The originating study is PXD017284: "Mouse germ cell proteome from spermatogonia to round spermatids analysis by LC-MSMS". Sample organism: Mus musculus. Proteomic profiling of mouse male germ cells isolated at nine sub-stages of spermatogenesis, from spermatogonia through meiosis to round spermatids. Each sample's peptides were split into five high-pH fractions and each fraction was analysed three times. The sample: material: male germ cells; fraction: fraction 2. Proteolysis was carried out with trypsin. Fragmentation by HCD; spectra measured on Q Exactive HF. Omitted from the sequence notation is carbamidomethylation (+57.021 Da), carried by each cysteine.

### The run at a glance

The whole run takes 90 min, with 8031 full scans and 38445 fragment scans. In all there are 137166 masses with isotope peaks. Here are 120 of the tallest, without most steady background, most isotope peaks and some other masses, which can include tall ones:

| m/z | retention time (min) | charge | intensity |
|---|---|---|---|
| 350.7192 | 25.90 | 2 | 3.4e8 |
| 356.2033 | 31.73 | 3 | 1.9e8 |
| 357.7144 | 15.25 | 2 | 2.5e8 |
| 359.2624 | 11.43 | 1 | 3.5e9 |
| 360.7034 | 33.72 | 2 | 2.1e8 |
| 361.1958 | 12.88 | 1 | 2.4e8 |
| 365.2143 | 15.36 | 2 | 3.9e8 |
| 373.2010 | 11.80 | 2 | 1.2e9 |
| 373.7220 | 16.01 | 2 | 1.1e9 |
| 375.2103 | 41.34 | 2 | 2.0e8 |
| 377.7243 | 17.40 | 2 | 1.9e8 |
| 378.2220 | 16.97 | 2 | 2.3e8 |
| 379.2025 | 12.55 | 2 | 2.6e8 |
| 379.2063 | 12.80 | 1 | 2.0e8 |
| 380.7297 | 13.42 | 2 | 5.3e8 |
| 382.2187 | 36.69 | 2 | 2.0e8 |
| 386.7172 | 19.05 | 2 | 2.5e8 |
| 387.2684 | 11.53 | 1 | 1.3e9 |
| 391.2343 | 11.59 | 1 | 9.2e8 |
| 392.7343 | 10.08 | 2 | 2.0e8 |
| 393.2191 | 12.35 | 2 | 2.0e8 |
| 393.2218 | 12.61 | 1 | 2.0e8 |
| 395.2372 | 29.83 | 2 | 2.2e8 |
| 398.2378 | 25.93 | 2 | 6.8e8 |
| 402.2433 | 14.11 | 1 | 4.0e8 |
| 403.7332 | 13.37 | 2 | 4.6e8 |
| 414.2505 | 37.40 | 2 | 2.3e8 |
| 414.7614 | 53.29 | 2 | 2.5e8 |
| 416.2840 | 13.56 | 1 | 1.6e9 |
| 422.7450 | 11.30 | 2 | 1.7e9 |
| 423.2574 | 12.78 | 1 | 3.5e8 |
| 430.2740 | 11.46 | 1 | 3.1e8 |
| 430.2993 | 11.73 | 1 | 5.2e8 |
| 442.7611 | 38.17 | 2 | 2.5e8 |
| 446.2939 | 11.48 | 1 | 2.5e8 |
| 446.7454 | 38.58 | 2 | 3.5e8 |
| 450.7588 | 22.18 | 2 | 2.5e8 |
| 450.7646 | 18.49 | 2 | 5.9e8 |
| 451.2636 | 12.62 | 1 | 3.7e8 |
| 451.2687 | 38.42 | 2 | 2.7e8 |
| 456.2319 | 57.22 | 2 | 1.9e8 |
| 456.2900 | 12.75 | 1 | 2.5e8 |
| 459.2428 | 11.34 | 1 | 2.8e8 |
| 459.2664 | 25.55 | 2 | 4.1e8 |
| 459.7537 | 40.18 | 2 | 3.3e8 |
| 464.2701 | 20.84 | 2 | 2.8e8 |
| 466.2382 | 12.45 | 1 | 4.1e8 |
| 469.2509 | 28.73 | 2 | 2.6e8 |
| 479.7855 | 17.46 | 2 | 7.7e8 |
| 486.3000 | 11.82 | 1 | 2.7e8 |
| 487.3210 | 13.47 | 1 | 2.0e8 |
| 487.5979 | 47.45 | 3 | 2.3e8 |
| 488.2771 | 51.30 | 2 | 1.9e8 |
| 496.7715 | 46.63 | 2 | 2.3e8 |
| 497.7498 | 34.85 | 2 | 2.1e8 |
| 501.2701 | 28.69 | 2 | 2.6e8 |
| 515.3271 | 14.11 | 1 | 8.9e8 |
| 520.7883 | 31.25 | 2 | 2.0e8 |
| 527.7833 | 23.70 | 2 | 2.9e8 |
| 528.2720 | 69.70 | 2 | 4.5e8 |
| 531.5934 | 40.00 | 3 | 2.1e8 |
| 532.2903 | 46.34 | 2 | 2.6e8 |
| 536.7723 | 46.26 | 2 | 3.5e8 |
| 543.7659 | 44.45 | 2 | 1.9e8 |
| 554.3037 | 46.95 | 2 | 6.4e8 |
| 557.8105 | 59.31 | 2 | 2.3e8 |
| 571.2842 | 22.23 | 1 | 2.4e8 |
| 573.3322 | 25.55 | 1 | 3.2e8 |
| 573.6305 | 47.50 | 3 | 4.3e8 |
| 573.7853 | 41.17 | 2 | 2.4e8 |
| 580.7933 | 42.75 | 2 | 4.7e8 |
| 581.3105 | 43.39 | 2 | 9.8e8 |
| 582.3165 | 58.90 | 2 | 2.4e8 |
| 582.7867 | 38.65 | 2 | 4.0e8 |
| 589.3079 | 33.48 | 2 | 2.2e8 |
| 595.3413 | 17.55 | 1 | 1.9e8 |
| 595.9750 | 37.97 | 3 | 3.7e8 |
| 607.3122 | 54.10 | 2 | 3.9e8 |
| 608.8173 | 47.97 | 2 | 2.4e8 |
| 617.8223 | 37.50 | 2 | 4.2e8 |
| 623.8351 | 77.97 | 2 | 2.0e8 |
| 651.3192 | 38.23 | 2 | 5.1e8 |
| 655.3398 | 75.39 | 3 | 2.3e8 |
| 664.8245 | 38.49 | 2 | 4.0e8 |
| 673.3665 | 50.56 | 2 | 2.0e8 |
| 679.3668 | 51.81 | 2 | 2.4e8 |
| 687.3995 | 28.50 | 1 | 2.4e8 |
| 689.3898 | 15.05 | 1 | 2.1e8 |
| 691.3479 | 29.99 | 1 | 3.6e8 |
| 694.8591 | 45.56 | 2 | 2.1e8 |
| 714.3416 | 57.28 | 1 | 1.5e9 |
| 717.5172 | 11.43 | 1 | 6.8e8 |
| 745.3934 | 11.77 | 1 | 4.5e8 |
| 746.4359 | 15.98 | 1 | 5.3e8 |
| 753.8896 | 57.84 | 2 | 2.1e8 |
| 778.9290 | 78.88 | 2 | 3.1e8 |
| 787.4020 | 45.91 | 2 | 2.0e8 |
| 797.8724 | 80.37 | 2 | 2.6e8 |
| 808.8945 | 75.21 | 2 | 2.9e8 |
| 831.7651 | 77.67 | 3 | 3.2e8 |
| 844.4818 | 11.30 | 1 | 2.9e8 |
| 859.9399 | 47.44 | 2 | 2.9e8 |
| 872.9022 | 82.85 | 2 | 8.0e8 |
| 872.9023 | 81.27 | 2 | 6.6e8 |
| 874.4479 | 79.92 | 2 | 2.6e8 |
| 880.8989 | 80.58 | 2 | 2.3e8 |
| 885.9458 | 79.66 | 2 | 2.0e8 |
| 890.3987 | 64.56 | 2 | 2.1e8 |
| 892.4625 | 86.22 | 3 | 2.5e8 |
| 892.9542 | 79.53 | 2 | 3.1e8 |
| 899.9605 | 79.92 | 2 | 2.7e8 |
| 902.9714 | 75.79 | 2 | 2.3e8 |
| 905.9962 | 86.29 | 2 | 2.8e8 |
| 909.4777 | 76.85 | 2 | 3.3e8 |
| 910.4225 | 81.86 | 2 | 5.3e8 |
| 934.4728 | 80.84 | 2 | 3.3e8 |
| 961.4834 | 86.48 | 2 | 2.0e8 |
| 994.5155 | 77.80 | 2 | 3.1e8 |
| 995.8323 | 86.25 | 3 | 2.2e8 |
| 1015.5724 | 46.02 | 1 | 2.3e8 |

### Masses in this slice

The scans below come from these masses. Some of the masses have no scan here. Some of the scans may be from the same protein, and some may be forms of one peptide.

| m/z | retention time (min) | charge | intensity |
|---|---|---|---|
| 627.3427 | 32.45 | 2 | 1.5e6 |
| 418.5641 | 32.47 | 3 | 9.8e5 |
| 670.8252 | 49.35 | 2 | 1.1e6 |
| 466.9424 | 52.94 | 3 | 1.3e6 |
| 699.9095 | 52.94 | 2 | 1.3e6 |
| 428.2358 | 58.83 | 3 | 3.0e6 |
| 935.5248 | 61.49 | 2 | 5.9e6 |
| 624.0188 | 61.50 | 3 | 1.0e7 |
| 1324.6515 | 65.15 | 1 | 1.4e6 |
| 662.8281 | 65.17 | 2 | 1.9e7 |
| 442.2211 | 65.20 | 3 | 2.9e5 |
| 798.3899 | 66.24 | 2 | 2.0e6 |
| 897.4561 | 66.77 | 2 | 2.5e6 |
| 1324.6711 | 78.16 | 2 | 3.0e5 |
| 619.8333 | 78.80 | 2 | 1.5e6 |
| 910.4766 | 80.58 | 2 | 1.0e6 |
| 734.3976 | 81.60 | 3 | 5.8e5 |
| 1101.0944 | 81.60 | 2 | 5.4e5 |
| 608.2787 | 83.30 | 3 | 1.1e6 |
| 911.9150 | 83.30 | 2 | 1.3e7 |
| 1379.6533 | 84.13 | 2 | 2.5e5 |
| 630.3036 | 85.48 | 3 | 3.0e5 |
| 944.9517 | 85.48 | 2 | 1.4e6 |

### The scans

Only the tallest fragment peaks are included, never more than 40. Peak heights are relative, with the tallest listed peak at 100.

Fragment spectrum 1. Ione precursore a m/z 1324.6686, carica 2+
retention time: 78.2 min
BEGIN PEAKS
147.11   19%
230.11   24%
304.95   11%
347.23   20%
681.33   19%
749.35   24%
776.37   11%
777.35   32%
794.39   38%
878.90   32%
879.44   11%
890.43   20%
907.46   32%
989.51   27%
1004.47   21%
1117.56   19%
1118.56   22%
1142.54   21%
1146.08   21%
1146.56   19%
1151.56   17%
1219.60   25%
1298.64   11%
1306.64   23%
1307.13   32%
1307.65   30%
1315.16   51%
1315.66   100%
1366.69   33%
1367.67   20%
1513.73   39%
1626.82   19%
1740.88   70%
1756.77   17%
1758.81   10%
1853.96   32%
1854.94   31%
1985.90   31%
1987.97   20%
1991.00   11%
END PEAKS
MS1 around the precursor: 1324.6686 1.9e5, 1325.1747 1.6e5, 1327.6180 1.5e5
Best candidate: QIDSVNHINLFFTELREEDVTK isolated at M+1
Confidence: 0.99
Annotation: y1 at 147.11 | y3 at 347.23 | b7-18 at 776.37 | b7-17 at 777.35 | b7 at 794.39 | b8-17 at 890.43 | b8 at 907.46 | y8 at 989.51 | b9-17 at 1004.47 | b10-17 at 1117.56 | y9 at 1118.56 | b19-17^2 at 1142.54 | y19^2 at 1146.08 | y10 at 1219.60 | p-18^2 at 1315.16 | p-17^2 at 1315.66 | y11 at 1366.69 | y12 at 1513.73 | y13 at 1626.82 | y14 at 1740.88 | y15 at 1853.96 | y16 at 1991.00

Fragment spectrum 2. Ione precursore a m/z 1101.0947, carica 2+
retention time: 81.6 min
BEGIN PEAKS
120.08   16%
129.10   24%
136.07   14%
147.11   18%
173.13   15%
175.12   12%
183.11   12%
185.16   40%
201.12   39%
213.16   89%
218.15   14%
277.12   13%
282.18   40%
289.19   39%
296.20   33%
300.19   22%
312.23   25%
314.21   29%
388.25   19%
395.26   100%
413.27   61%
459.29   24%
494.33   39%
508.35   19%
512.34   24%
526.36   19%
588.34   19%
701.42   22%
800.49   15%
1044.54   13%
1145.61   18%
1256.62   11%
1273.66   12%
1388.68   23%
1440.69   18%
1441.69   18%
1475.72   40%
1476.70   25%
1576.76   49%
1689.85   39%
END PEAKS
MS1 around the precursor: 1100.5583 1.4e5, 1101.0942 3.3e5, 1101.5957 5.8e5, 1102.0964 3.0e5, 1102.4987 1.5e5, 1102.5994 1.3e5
Best candidate: VLVTVLTSDQTEDVLEAVAAK
Confidence: 0.99
Annotation: y1-18 at 129.10 | y1 at 147.11 | a2 at 185.16 | y2-17 at 201.12 | b2 at 213.16 | y2 at 218.15 | internal-VTV-18 at 282.18 | y3 at 289.19 | internal-LVT-18 at 296.20 | internal-VTV at 300.19 | b3 at 312.23 | internal-LVT at 314.21 | y4 at 388.25 | b4-18 at 395.26 | b4 at 413.27 | y5 at 459.29 | b5-18 at 494.33 | b5 at 512.34 | y6 at 588.34 | y7 at 701.42 | y8 at 800.49 | y10 at 1044.54 | y11 at 1145.61 | y12-17 at 1256.62 | y12 at 1273.66 | y13 at 1388.68 | y14 at 1475.72 | y15 at 1576.76 | y16 at 1689.85

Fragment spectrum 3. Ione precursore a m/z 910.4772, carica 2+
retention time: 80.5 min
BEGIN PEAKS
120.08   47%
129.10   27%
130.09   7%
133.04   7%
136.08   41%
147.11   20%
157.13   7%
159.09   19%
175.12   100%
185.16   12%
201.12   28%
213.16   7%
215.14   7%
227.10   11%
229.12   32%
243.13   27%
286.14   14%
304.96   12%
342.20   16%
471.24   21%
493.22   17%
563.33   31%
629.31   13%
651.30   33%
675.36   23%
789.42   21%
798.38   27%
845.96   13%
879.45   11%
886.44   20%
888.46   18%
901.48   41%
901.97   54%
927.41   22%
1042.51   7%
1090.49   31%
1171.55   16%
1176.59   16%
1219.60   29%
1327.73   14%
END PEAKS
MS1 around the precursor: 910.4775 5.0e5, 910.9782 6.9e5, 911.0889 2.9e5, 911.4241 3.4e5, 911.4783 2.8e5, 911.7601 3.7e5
Best candidate: EVIELPLTNPELFQR + a sodium ion in place of a proton (+21.982 Da) (site open)
Confidence: 0.90
Annotation: imm. F at 120.08 | y1 at 175.12 | internal-VI-28 at 185.16 | a2 at 201.12 | internal-VI at 213.16 | internal-LT at 215.14 | internal-PE at 227.10 | b2 at 229.12 | internal-EL at 243.13 | b3 at 342.20 | b4 at 493.22 | y4 at 563.33 | y6 at 789.42 | y14^2 at 845.96 | y7-17 at 886.44 | p-18^2 at 901.48 | p-17^2 at 901.97 | y11 at 1327.73

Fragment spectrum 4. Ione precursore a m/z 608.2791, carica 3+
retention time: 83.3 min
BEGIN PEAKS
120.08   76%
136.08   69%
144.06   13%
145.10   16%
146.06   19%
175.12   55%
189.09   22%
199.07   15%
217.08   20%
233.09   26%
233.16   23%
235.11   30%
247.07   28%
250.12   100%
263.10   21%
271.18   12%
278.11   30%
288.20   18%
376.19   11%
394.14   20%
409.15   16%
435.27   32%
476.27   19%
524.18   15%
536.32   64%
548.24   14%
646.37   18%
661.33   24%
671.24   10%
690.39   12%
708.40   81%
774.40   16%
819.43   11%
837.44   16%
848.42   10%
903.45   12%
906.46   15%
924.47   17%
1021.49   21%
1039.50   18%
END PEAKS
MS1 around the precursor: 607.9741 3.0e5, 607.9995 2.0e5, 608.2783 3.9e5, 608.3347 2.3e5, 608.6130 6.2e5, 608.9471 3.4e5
Best candidate: NYMDFLDSETATFIR
Confidence: 0.99
Annotation: imm. F at 120.08 | imm. Y at 136.08 | y1 at 175.12 | internal-SE-28 at 189.09 | internal-SE-18 at 199.07 | internal-SE at 217.08 | internal-DF-28 at 235.11 | internal-MD at 247.07 | a2 at 250.12 | internal-DF at 263.10 | y2-17 at 271.18 | b2 at 278.11 | y2 at 288.20 | internal-DFL at 376.19 | internal-MDF at 394.14 | b3 at 409.15 | y3 at 435.27 | b4 at 524.18 | y4 at 536.32 | b5 at 671.24 | y6-18 at 690.39 | y6 at 708.40 | y7-18 at 819.43 | y7 at 837.44 | y8-18 at 906.46 | y8 at 924.47 | y9-18 at 1021.49 | y9 at 1039.50

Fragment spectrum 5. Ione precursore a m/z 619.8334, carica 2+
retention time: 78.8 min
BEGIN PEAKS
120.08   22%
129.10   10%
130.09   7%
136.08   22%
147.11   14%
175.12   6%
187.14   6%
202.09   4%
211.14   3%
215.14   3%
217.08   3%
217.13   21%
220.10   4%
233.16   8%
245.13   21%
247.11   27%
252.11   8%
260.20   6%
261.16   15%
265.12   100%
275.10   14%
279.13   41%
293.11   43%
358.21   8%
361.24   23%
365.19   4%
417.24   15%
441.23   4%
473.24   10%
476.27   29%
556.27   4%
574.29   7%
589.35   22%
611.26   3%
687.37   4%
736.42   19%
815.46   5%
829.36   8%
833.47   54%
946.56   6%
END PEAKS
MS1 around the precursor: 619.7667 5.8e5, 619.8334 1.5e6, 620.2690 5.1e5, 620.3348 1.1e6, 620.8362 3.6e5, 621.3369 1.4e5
Best candidate: EYLPFLN[Deamidated]TLK
Confidence: 0.99
Annotation: imm. F at 120.08 | y1-18 at 129.10 | y1-17 at 130.09 | imm. Y at 136.08 | y1 at 147.11 | internal-TL-28 at 187.14 | internal-LP at 211.14 | internal-TL at 215.14 | internal-N[Deamidated]T at 217.08 | internal-PF-28 at 217.13 | internal-FL-28 at 233.16 | internal-PF at 245.13 | y2 at 260.20 | internal-FL at 261.16 | a2 at 265.12 | b2-18 at 275.10 | b2 at 293.11 | internal-LPF at 358.21 | y3 at 361.24 | y7^2 at 417.24 | internal-PFLN[Deamidated] at 473.24 | y4 at 476.27 | internal-PFLN[Deamidated]T at 574.29 | y5 at 589.35 | internal-PFLN[Deamidated]TL at 687.37 | y6 at 736.42 | y7-18 at 815.46 | y7 at 833.47 | y8 at 946.56

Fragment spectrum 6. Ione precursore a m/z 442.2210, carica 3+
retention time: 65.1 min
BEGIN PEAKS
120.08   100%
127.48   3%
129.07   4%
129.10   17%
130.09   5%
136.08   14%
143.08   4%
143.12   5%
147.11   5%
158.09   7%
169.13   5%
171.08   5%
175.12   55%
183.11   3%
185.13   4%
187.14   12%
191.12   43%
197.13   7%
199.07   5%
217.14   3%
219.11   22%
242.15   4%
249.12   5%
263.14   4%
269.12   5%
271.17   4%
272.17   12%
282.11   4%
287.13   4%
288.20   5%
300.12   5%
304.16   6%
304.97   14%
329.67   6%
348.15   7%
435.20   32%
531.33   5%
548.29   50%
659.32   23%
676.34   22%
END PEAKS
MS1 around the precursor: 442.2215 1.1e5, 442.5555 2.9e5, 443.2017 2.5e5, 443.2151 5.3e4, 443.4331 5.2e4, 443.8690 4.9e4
Best candidate: AFESTLQLMER
Confidence: 0.99
Annotation: imm. F at 120.08 | y1-17 at 158.09 | y1 at 175.12 | a2 at 191.12 | b2 at 219.11 | internal-LQ at 242.15 | y2-17 at 287.13 | y2 at 304.16 | y5-18^2 at 329.67 | b3 at 348.15 | y3 at 435.20 | y4 at 548.29 | y5-17 at 659.32 | y5 at 676.34

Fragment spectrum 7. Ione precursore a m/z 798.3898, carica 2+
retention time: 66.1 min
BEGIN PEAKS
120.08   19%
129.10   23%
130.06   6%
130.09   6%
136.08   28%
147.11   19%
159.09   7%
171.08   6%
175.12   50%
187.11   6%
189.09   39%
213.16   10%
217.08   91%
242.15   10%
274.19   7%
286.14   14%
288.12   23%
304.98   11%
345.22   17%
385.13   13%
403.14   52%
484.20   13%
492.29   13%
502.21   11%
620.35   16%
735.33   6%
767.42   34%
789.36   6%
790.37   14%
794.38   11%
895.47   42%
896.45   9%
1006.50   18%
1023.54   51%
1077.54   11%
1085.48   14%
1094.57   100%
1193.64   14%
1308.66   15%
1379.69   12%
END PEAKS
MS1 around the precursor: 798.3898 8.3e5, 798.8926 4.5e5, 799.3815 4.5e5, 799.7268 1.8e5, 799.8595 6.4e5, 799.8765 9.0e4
Best candidate: SEADVAQQFQFAVR
Confidence: 0.99
Annotation: imm. F at 120.08 | y1 at 175.12 | a2 at 189.09 | b2 at 217.08 | y2 at 274.19 | internal-ADV at 286.14 | b3 at 288.12 | y3 at 345.22 | b4-18 at 385.13 | b4 at 403.14 | b5-18 at 484.20 | y4 at 492.29 | b5 at 502.21 | y5 at 620.35 | y6 at 767.42 | y7 at 895.47 | y8-17 at 1006.50 | y8 at 1023.54 | y9-17 at 1077.54 | y9 at 1094.57 | y10 at 1193.64 | y11 at 1308.66 | y12 at 1379.69

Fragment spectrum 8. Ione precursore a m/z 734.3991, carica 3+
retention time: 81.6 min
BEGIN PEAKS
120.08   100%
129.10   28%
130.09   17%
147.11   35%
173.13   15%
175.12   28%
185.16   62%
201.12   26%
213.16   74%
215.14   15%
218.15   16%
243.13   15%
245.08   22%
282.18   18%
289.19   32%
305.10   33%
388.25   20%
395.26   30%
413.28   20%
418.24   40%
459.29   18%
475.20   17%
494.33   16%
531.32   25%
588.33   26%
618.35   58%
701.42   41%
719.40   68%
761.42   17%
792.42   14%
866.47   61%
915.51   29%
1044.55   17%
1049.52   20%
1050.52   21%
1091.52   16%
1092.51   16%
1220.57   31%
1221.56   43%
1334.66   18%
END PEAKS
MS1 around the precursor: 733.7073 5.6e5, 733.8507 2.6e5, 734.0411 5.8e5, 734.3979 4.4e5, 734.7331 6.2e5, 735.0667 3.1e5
The same neutral mass as scan 2, in a different charge state and at about the same time. Shared peaks include that scan's y1, y2, y3, y4, y5, y6, y7 and y10.
Best candidate: VLVTVLTSDQTEDVLEAVAAK
Confidence: 0.99
Annotation: y1-18 at 129.10 | y1-17 at 130.09 | y1 at 147.11 | a2 at 185.16 | y2-17 at 201.12 | b2 at 213.16 | y2 at 218.15 | y3 at 289.19 | y4 at 388.25 | b4-18 at 395.26 | b4 at 413.28 | y5 at 459.29 | b5-18 at 494.33 | y6 at 588.33 | y7 at 701.42 | y9 at 915.51 | y10 at 1044.55

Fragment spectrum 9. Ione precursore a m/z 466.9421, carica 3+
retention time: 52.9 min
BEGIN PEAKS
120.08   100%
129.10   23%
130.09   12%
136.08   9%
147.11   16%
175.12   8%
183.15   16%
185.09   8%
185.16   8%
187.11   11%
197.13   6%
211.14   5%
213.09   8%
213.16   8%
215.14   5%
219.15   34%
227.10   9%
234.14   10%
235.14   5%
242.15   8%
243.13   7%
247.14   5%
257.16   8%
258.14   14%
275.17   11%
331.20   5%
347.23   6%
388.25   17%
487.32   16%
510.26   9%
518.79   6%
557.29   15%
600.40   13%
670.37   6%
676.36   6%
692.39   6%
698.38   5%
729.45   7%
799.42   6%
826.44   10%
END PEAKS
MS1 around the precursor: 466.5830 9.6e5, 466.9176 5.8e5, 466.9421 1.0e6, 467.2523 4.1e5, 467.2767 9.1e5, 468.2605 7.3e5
Best candidate: KTTPELEIVLQK
Confidence: 0.99
Annotation: y1-18 at 129.10 | y1-17 at 130.09 | y1 at 147.11 | y2-18 at 257.16 | y2-17 at 258.14 | y2 at 275.17 | b3 at 331.20 | y3 at 388.25 | y4 at 487.32 | b5 at 557.29 | y5 at 600.40 | b6 at 670.37 | y6 at 729.45 | b7 at 799.42

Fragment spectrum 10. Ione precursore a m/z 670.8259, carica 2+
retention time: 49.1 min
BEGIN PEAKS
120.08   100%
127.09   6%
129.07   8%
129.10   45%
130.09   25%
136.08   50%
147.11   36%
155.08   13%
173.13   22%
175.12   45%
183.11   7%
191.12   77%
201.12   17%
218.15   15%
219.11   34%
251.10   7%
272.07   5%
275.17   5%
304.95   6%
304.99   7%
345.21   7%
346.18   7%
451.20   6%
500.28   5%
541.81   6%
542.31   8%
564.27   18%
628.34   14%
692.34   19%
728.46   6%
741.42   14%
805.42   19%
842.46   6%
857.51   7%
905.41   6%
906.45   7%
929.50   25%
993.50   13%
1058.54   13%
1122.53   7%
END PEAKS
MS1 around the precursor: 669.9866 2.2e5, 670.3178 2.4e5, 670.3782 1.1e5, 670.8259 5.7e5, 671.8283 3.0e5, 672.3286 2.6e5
Against scan 6, this peptide measures about 16.00 Da heavier. Shared peaks include that scan's b2 and y1. Shifted by that mass: scan 6's y3 to 451.20, y4 to 564.27, y5 to 692.34.
Best candidate: AFESTLQLM[Oxidation]ER
Confidence: 0.99
Annotation: imm. F at 120.08 | y1 at 175.12 | a2 at 191.12 | b2 at 219.11 | y3 at 451.20 | y4 at 564.27 | y5-64 at 628.34 | y5 at 692.34 | y6-64 at 741.42 | y6 at 805.42 | y7-64 at 842.46 | y8-64 at 929.50 | y8 at 993.50 | y9-64 at 1058.54 | y9 at 1122.53

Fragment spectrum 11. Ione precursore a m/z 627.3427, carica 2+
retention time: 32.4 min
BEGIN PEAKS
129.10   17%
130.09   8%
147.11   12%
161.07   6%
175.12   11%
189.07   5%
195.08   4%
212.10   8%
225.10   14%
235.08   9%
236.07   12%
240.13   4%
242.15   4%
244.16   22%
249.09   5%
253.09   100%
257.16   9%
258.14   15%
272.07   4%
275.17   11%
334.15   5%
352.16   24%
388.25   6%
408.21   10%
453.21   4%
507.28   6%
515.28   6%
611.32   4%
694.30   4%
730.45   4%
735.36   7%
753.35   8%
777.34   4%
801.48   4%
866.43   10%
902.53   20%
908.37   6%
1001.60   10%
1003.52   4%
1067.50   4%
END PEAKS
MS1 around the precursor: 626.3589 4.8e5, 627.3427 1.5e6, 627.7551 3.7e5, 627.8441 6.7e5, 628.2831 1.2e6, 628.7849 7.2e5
Best candidate: DHVTATQLIQK
Confidence: 0.99
Annotation: y1-18 at 129.10 | y1-17 at 130.09 | y1 at 147.11 | a2 at 225.10 | b2-18 at 235.08 | internal-QL at 242.15 | b2 at 253.09 | y2-18 at 257.16 | y2-17 at 258.14 | y2 at 275.17 | b3-18 at 334.15 | b3 at 352.16 | y3 at 388.25 | b4 at 453.21 | y6 at 730.45 | b7 at 753.35 | y7 at 801.48 | b8 at 866.43 | y8 at 902.53 | y9 at 1001.60

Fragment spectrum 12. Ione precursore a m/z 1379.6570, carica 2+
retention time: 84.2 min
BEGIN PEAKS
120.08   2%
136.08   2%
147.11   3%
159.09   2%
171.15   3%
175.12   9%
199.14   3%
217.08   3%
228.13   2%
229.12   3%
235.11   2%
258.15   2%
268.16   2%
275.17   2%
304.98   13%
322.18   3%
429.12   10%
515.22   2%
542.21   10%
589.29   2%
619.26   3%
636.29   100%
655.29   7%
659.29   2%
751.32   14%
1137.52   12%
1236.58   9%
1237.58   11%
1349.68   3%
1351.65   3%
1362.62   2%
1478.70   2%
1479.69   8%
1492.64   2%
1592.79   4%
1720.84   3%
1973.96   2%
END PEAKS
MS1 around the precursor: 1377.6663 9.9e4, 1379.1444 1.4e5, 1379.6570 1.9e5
Best candidate: VVESEDYSQQLEIVCLIDPGCFR isolated at M+2
Confidence: 0.75
Other candidates: VVESEDYSQQ[Deamidated]LEIVCLIDPGCFR isolated at M+1 (confidence 0.15)
Deamidation and a 13C precursor both add about 1 Da.
Annotation, taking the likeliest candidate: imm. F at 120.08 | imm. Y at 136.08 | a2 at 171.15 | y1 at 175.12 | b2 at 199.14 | internal-ES at 217.08 | internal-VE at 229.12 | y2 at 322.18 | y5-17 at 619.26 | y5 at 636.29 | b6 at 659.29 | y6 at 751.32 | y9 at 1137.52 | y10 at 1236.58 | y10 13C at 1237.58 | y11 at 1349.68 | y12 at 1478.70 | y12 13C at 1479.69

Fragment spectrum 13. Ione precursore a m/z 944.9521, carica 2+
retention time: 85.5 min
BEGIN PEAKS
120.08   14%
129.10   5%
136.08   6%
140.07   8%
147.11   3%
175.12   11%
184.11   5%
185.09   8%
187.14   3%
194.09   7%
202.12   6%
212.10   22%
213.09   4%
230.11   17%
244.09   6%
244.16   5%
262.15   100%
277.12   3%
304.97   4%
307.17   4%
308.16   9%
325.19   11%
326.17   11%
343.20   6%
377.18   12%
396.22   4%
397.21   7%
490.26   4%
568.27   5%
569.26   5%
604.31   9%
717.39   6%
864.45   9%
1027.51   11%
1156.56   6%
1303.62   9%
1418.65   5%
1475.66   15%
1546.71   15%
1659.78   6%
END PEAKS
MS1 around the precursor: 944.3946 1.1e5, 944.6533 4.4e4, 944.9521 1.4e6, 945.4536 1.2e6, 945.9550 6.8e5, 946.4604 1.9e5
Best candidate: QTIAGDFEYFLNLN[Deamidated]SR
Confidence: 0.99
Annotation: imm. F at 120.08 | imm. Y at 136.08 | y1 at 175.12 | a2 at 202.12 | b2-18 at 212.10 | b2-17 at 213.09 | b2 at 230.11 | internal-AGD at 244.09 | y2 at 262.15 | internal-FE at 277.12 | b3-18 at 325.19 | b3-17 at 326.17 | b3 at 343.20 | y3 at 377.18 | b4-18 at 396.22 | b4-17 at 397.21 | y4 at 490.26 | b6-18 at 568.27 | b6-17 at 569.26 | y5 at 604.31 | y6 at 717.39 | y7 at 864.45 | y8 at 1027.51 | y9 at 1156.56 | y10 at 1303.62 | y11 at 1418.65 | y12 at 1475.66 | y13 at 1546.71 | y14 at 1659.78

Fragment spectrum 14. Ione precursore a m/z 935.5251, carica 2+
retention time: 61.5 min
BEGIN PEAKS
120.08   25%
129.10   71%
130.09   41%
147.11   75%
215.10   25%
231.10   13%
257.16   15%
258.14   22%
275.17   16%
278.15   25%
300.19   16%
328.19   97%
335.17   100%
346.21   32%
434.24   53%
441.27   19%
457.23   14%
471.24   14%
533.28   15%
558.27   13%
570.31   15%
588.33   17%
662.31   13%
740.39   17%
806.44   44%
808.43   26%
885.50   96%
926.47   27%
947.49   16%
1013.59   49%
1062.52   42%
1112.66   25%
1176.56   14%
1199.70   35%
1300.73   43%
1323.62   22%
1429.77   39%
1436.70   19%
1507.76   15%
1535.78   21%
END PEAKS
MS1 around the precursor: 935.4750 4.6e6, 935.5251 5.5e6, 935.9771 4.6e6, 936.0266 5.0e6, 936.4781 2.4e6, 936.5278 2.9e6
Best candidate: VDIIETSVKPSILEAQK
Confidence: 0.99
Annotation: y1-18 at 129.10 | y1-17 at 130.09 | y1 at 147.11 | b2 at 215.10 | internal-ET at 231.10 | y2-18 at 257.16 | y2-17 at 258.14 | y2 at 275.17 | a3 at 300.19 | b3 at 328.19 | y3 at 346.21 | b4 at 441.27 | internal-DIIE at 471.24 | b5 at 570.31 | y5 at 588.33 | b7-18 at 740.39 | y8 at 885.50 | y9 at 1013.59 | y10 at 1112.66 | y11 at 1199.70 | y12 at 1300.73 | y13 at 1429.77

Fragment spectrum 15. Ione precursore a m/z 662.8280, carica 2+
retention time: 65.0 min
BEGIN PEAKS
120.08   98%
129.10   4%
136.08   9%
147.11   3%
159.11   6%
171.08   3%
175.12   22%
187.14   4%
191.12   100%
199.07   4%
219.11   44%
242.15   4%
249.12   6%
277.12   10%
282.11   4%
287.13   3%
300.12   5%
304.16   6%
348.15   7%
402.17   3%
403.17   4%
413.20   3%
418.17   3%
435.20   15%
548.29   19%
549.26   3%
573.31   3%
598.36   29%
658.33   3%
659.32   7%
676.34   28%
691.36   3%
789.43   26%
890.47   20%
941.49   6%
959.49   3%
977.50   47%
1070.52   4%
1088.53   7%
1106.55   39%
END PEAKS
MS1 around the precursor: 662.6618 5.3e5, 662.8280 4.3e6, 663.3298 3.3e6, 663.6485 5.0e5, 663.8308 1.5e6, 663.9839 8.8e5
The same neutral mass as scan 6, in a different charge state and at about the same time. Shared peaks include scan 6's b2, b3, y1, y2, y3, y4 and y5.
Best candidate: AFESTLQLMER
Confidence: 0.99
Annotation: imm. F at 120.08 | y1 at 175.12 | a2 at 191.12 | b2 at 219.11 | internal-LQ at 242.15 | internal-FE-28 at 249.12 | internal-FE at 277.12 | y2-17 at 287.13 | y2 at 304.16 | b3 at 348.15 | y3-17 at 418.17 | y3 at 435.20 | y4 at 548.29 | y5-18 at 658.33 | y5-17 at 659.32 | y5 at 676.34 | y6 at 789.43 | y8-18 at 959.49 | y8 at 977.50 | y9-18 at 1088.53 | y9 at 1106.55

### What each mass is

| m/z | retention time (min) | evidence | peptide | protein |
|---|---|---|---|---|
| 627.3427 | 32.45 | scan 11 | DHVTATQLIQK | Lrba |
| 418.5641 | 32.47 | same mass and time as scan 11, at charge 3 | DHVTATQLIQK | Lrba |
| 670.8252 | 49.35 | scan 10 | AFESTLQLM[Oxidation]ER | Elp1 |
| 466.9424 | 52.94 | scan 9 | KTTPELEIVLQK | Elp1 |
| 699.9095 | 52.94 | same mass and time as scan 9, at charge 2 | KTTPELEIVLQK | Elp1 |
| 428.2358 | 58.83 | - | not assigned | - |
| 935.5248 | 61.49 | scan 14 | VDIIETSVKPSILEAQK | Elp1 |
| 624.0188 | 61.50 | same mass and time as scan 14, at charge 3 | VDIIETSVKPSILEAQK | Elp1 |
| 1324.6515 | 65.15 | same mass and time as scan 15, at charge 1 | AFESTLQLMER | Elp1 |
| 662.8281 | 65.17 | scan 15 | AFESTLQLMER | Elp1 |
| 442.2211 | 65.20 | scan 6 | AFESTLQLMER | Elp1 |
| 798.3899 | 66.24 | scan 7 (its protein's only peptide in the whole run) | SEADVAQQFQFAVR | Tubgcp3 (rests on one peptide) |
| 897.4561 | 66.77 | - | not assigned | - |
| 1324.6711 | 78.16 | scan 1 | QIDSVNHINLFFTELREEDVTK isolated at M+1 | Elp1 |
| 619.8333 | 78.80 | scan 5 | EYLPFLN[Deamidated]TLK | Elp1 |
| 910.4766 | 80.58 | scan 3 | EVIELPLTNPELFQR, carrying a sodium ion in place of a proton (+21.982 Da) at an undetermined site | Psmc6 |
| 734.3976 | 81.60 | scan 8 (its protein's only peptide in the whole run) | VLVTVLTSDQTEDVLEAVAAK | Snx17 (rests on one peptide) |
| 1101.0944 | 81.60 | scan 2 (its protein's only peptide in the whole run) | VLVTVLTSDQTEDVLEAVAAK | Snx17 (rests on one peptide) |
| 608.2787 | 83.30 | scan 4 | NYMDFLDSETATFIR | Elp1 |
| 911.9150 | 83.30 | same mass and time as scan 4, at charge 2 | NYMDFLDSETATFIR | Elp1 |
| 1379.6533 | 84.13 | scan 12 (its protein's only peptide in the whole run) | VVESEDYSQQLEIVCLIDPGCFR isolated at M+2 (uncertain) | Sbds (rests on one peptide) |
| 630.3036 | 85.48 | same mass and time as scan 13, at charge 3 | QTIAGDFEYFLNLN[Deamidated]SR | Cul3 |
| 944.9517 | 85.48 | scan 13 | QTIAGDFEYFLNLN[Deamidated]SR | Cul3 |

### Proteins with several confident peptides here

- Scans 1, 4, 5, 6, 9, 10, 14 and 15: 6 peptides of Elongator complex protein 1 (Elp1, Q7TT37). These scans cover residues 774-795, 847-858, 917-926, 1103-1134 and 1259-1269 of its 1333 residues.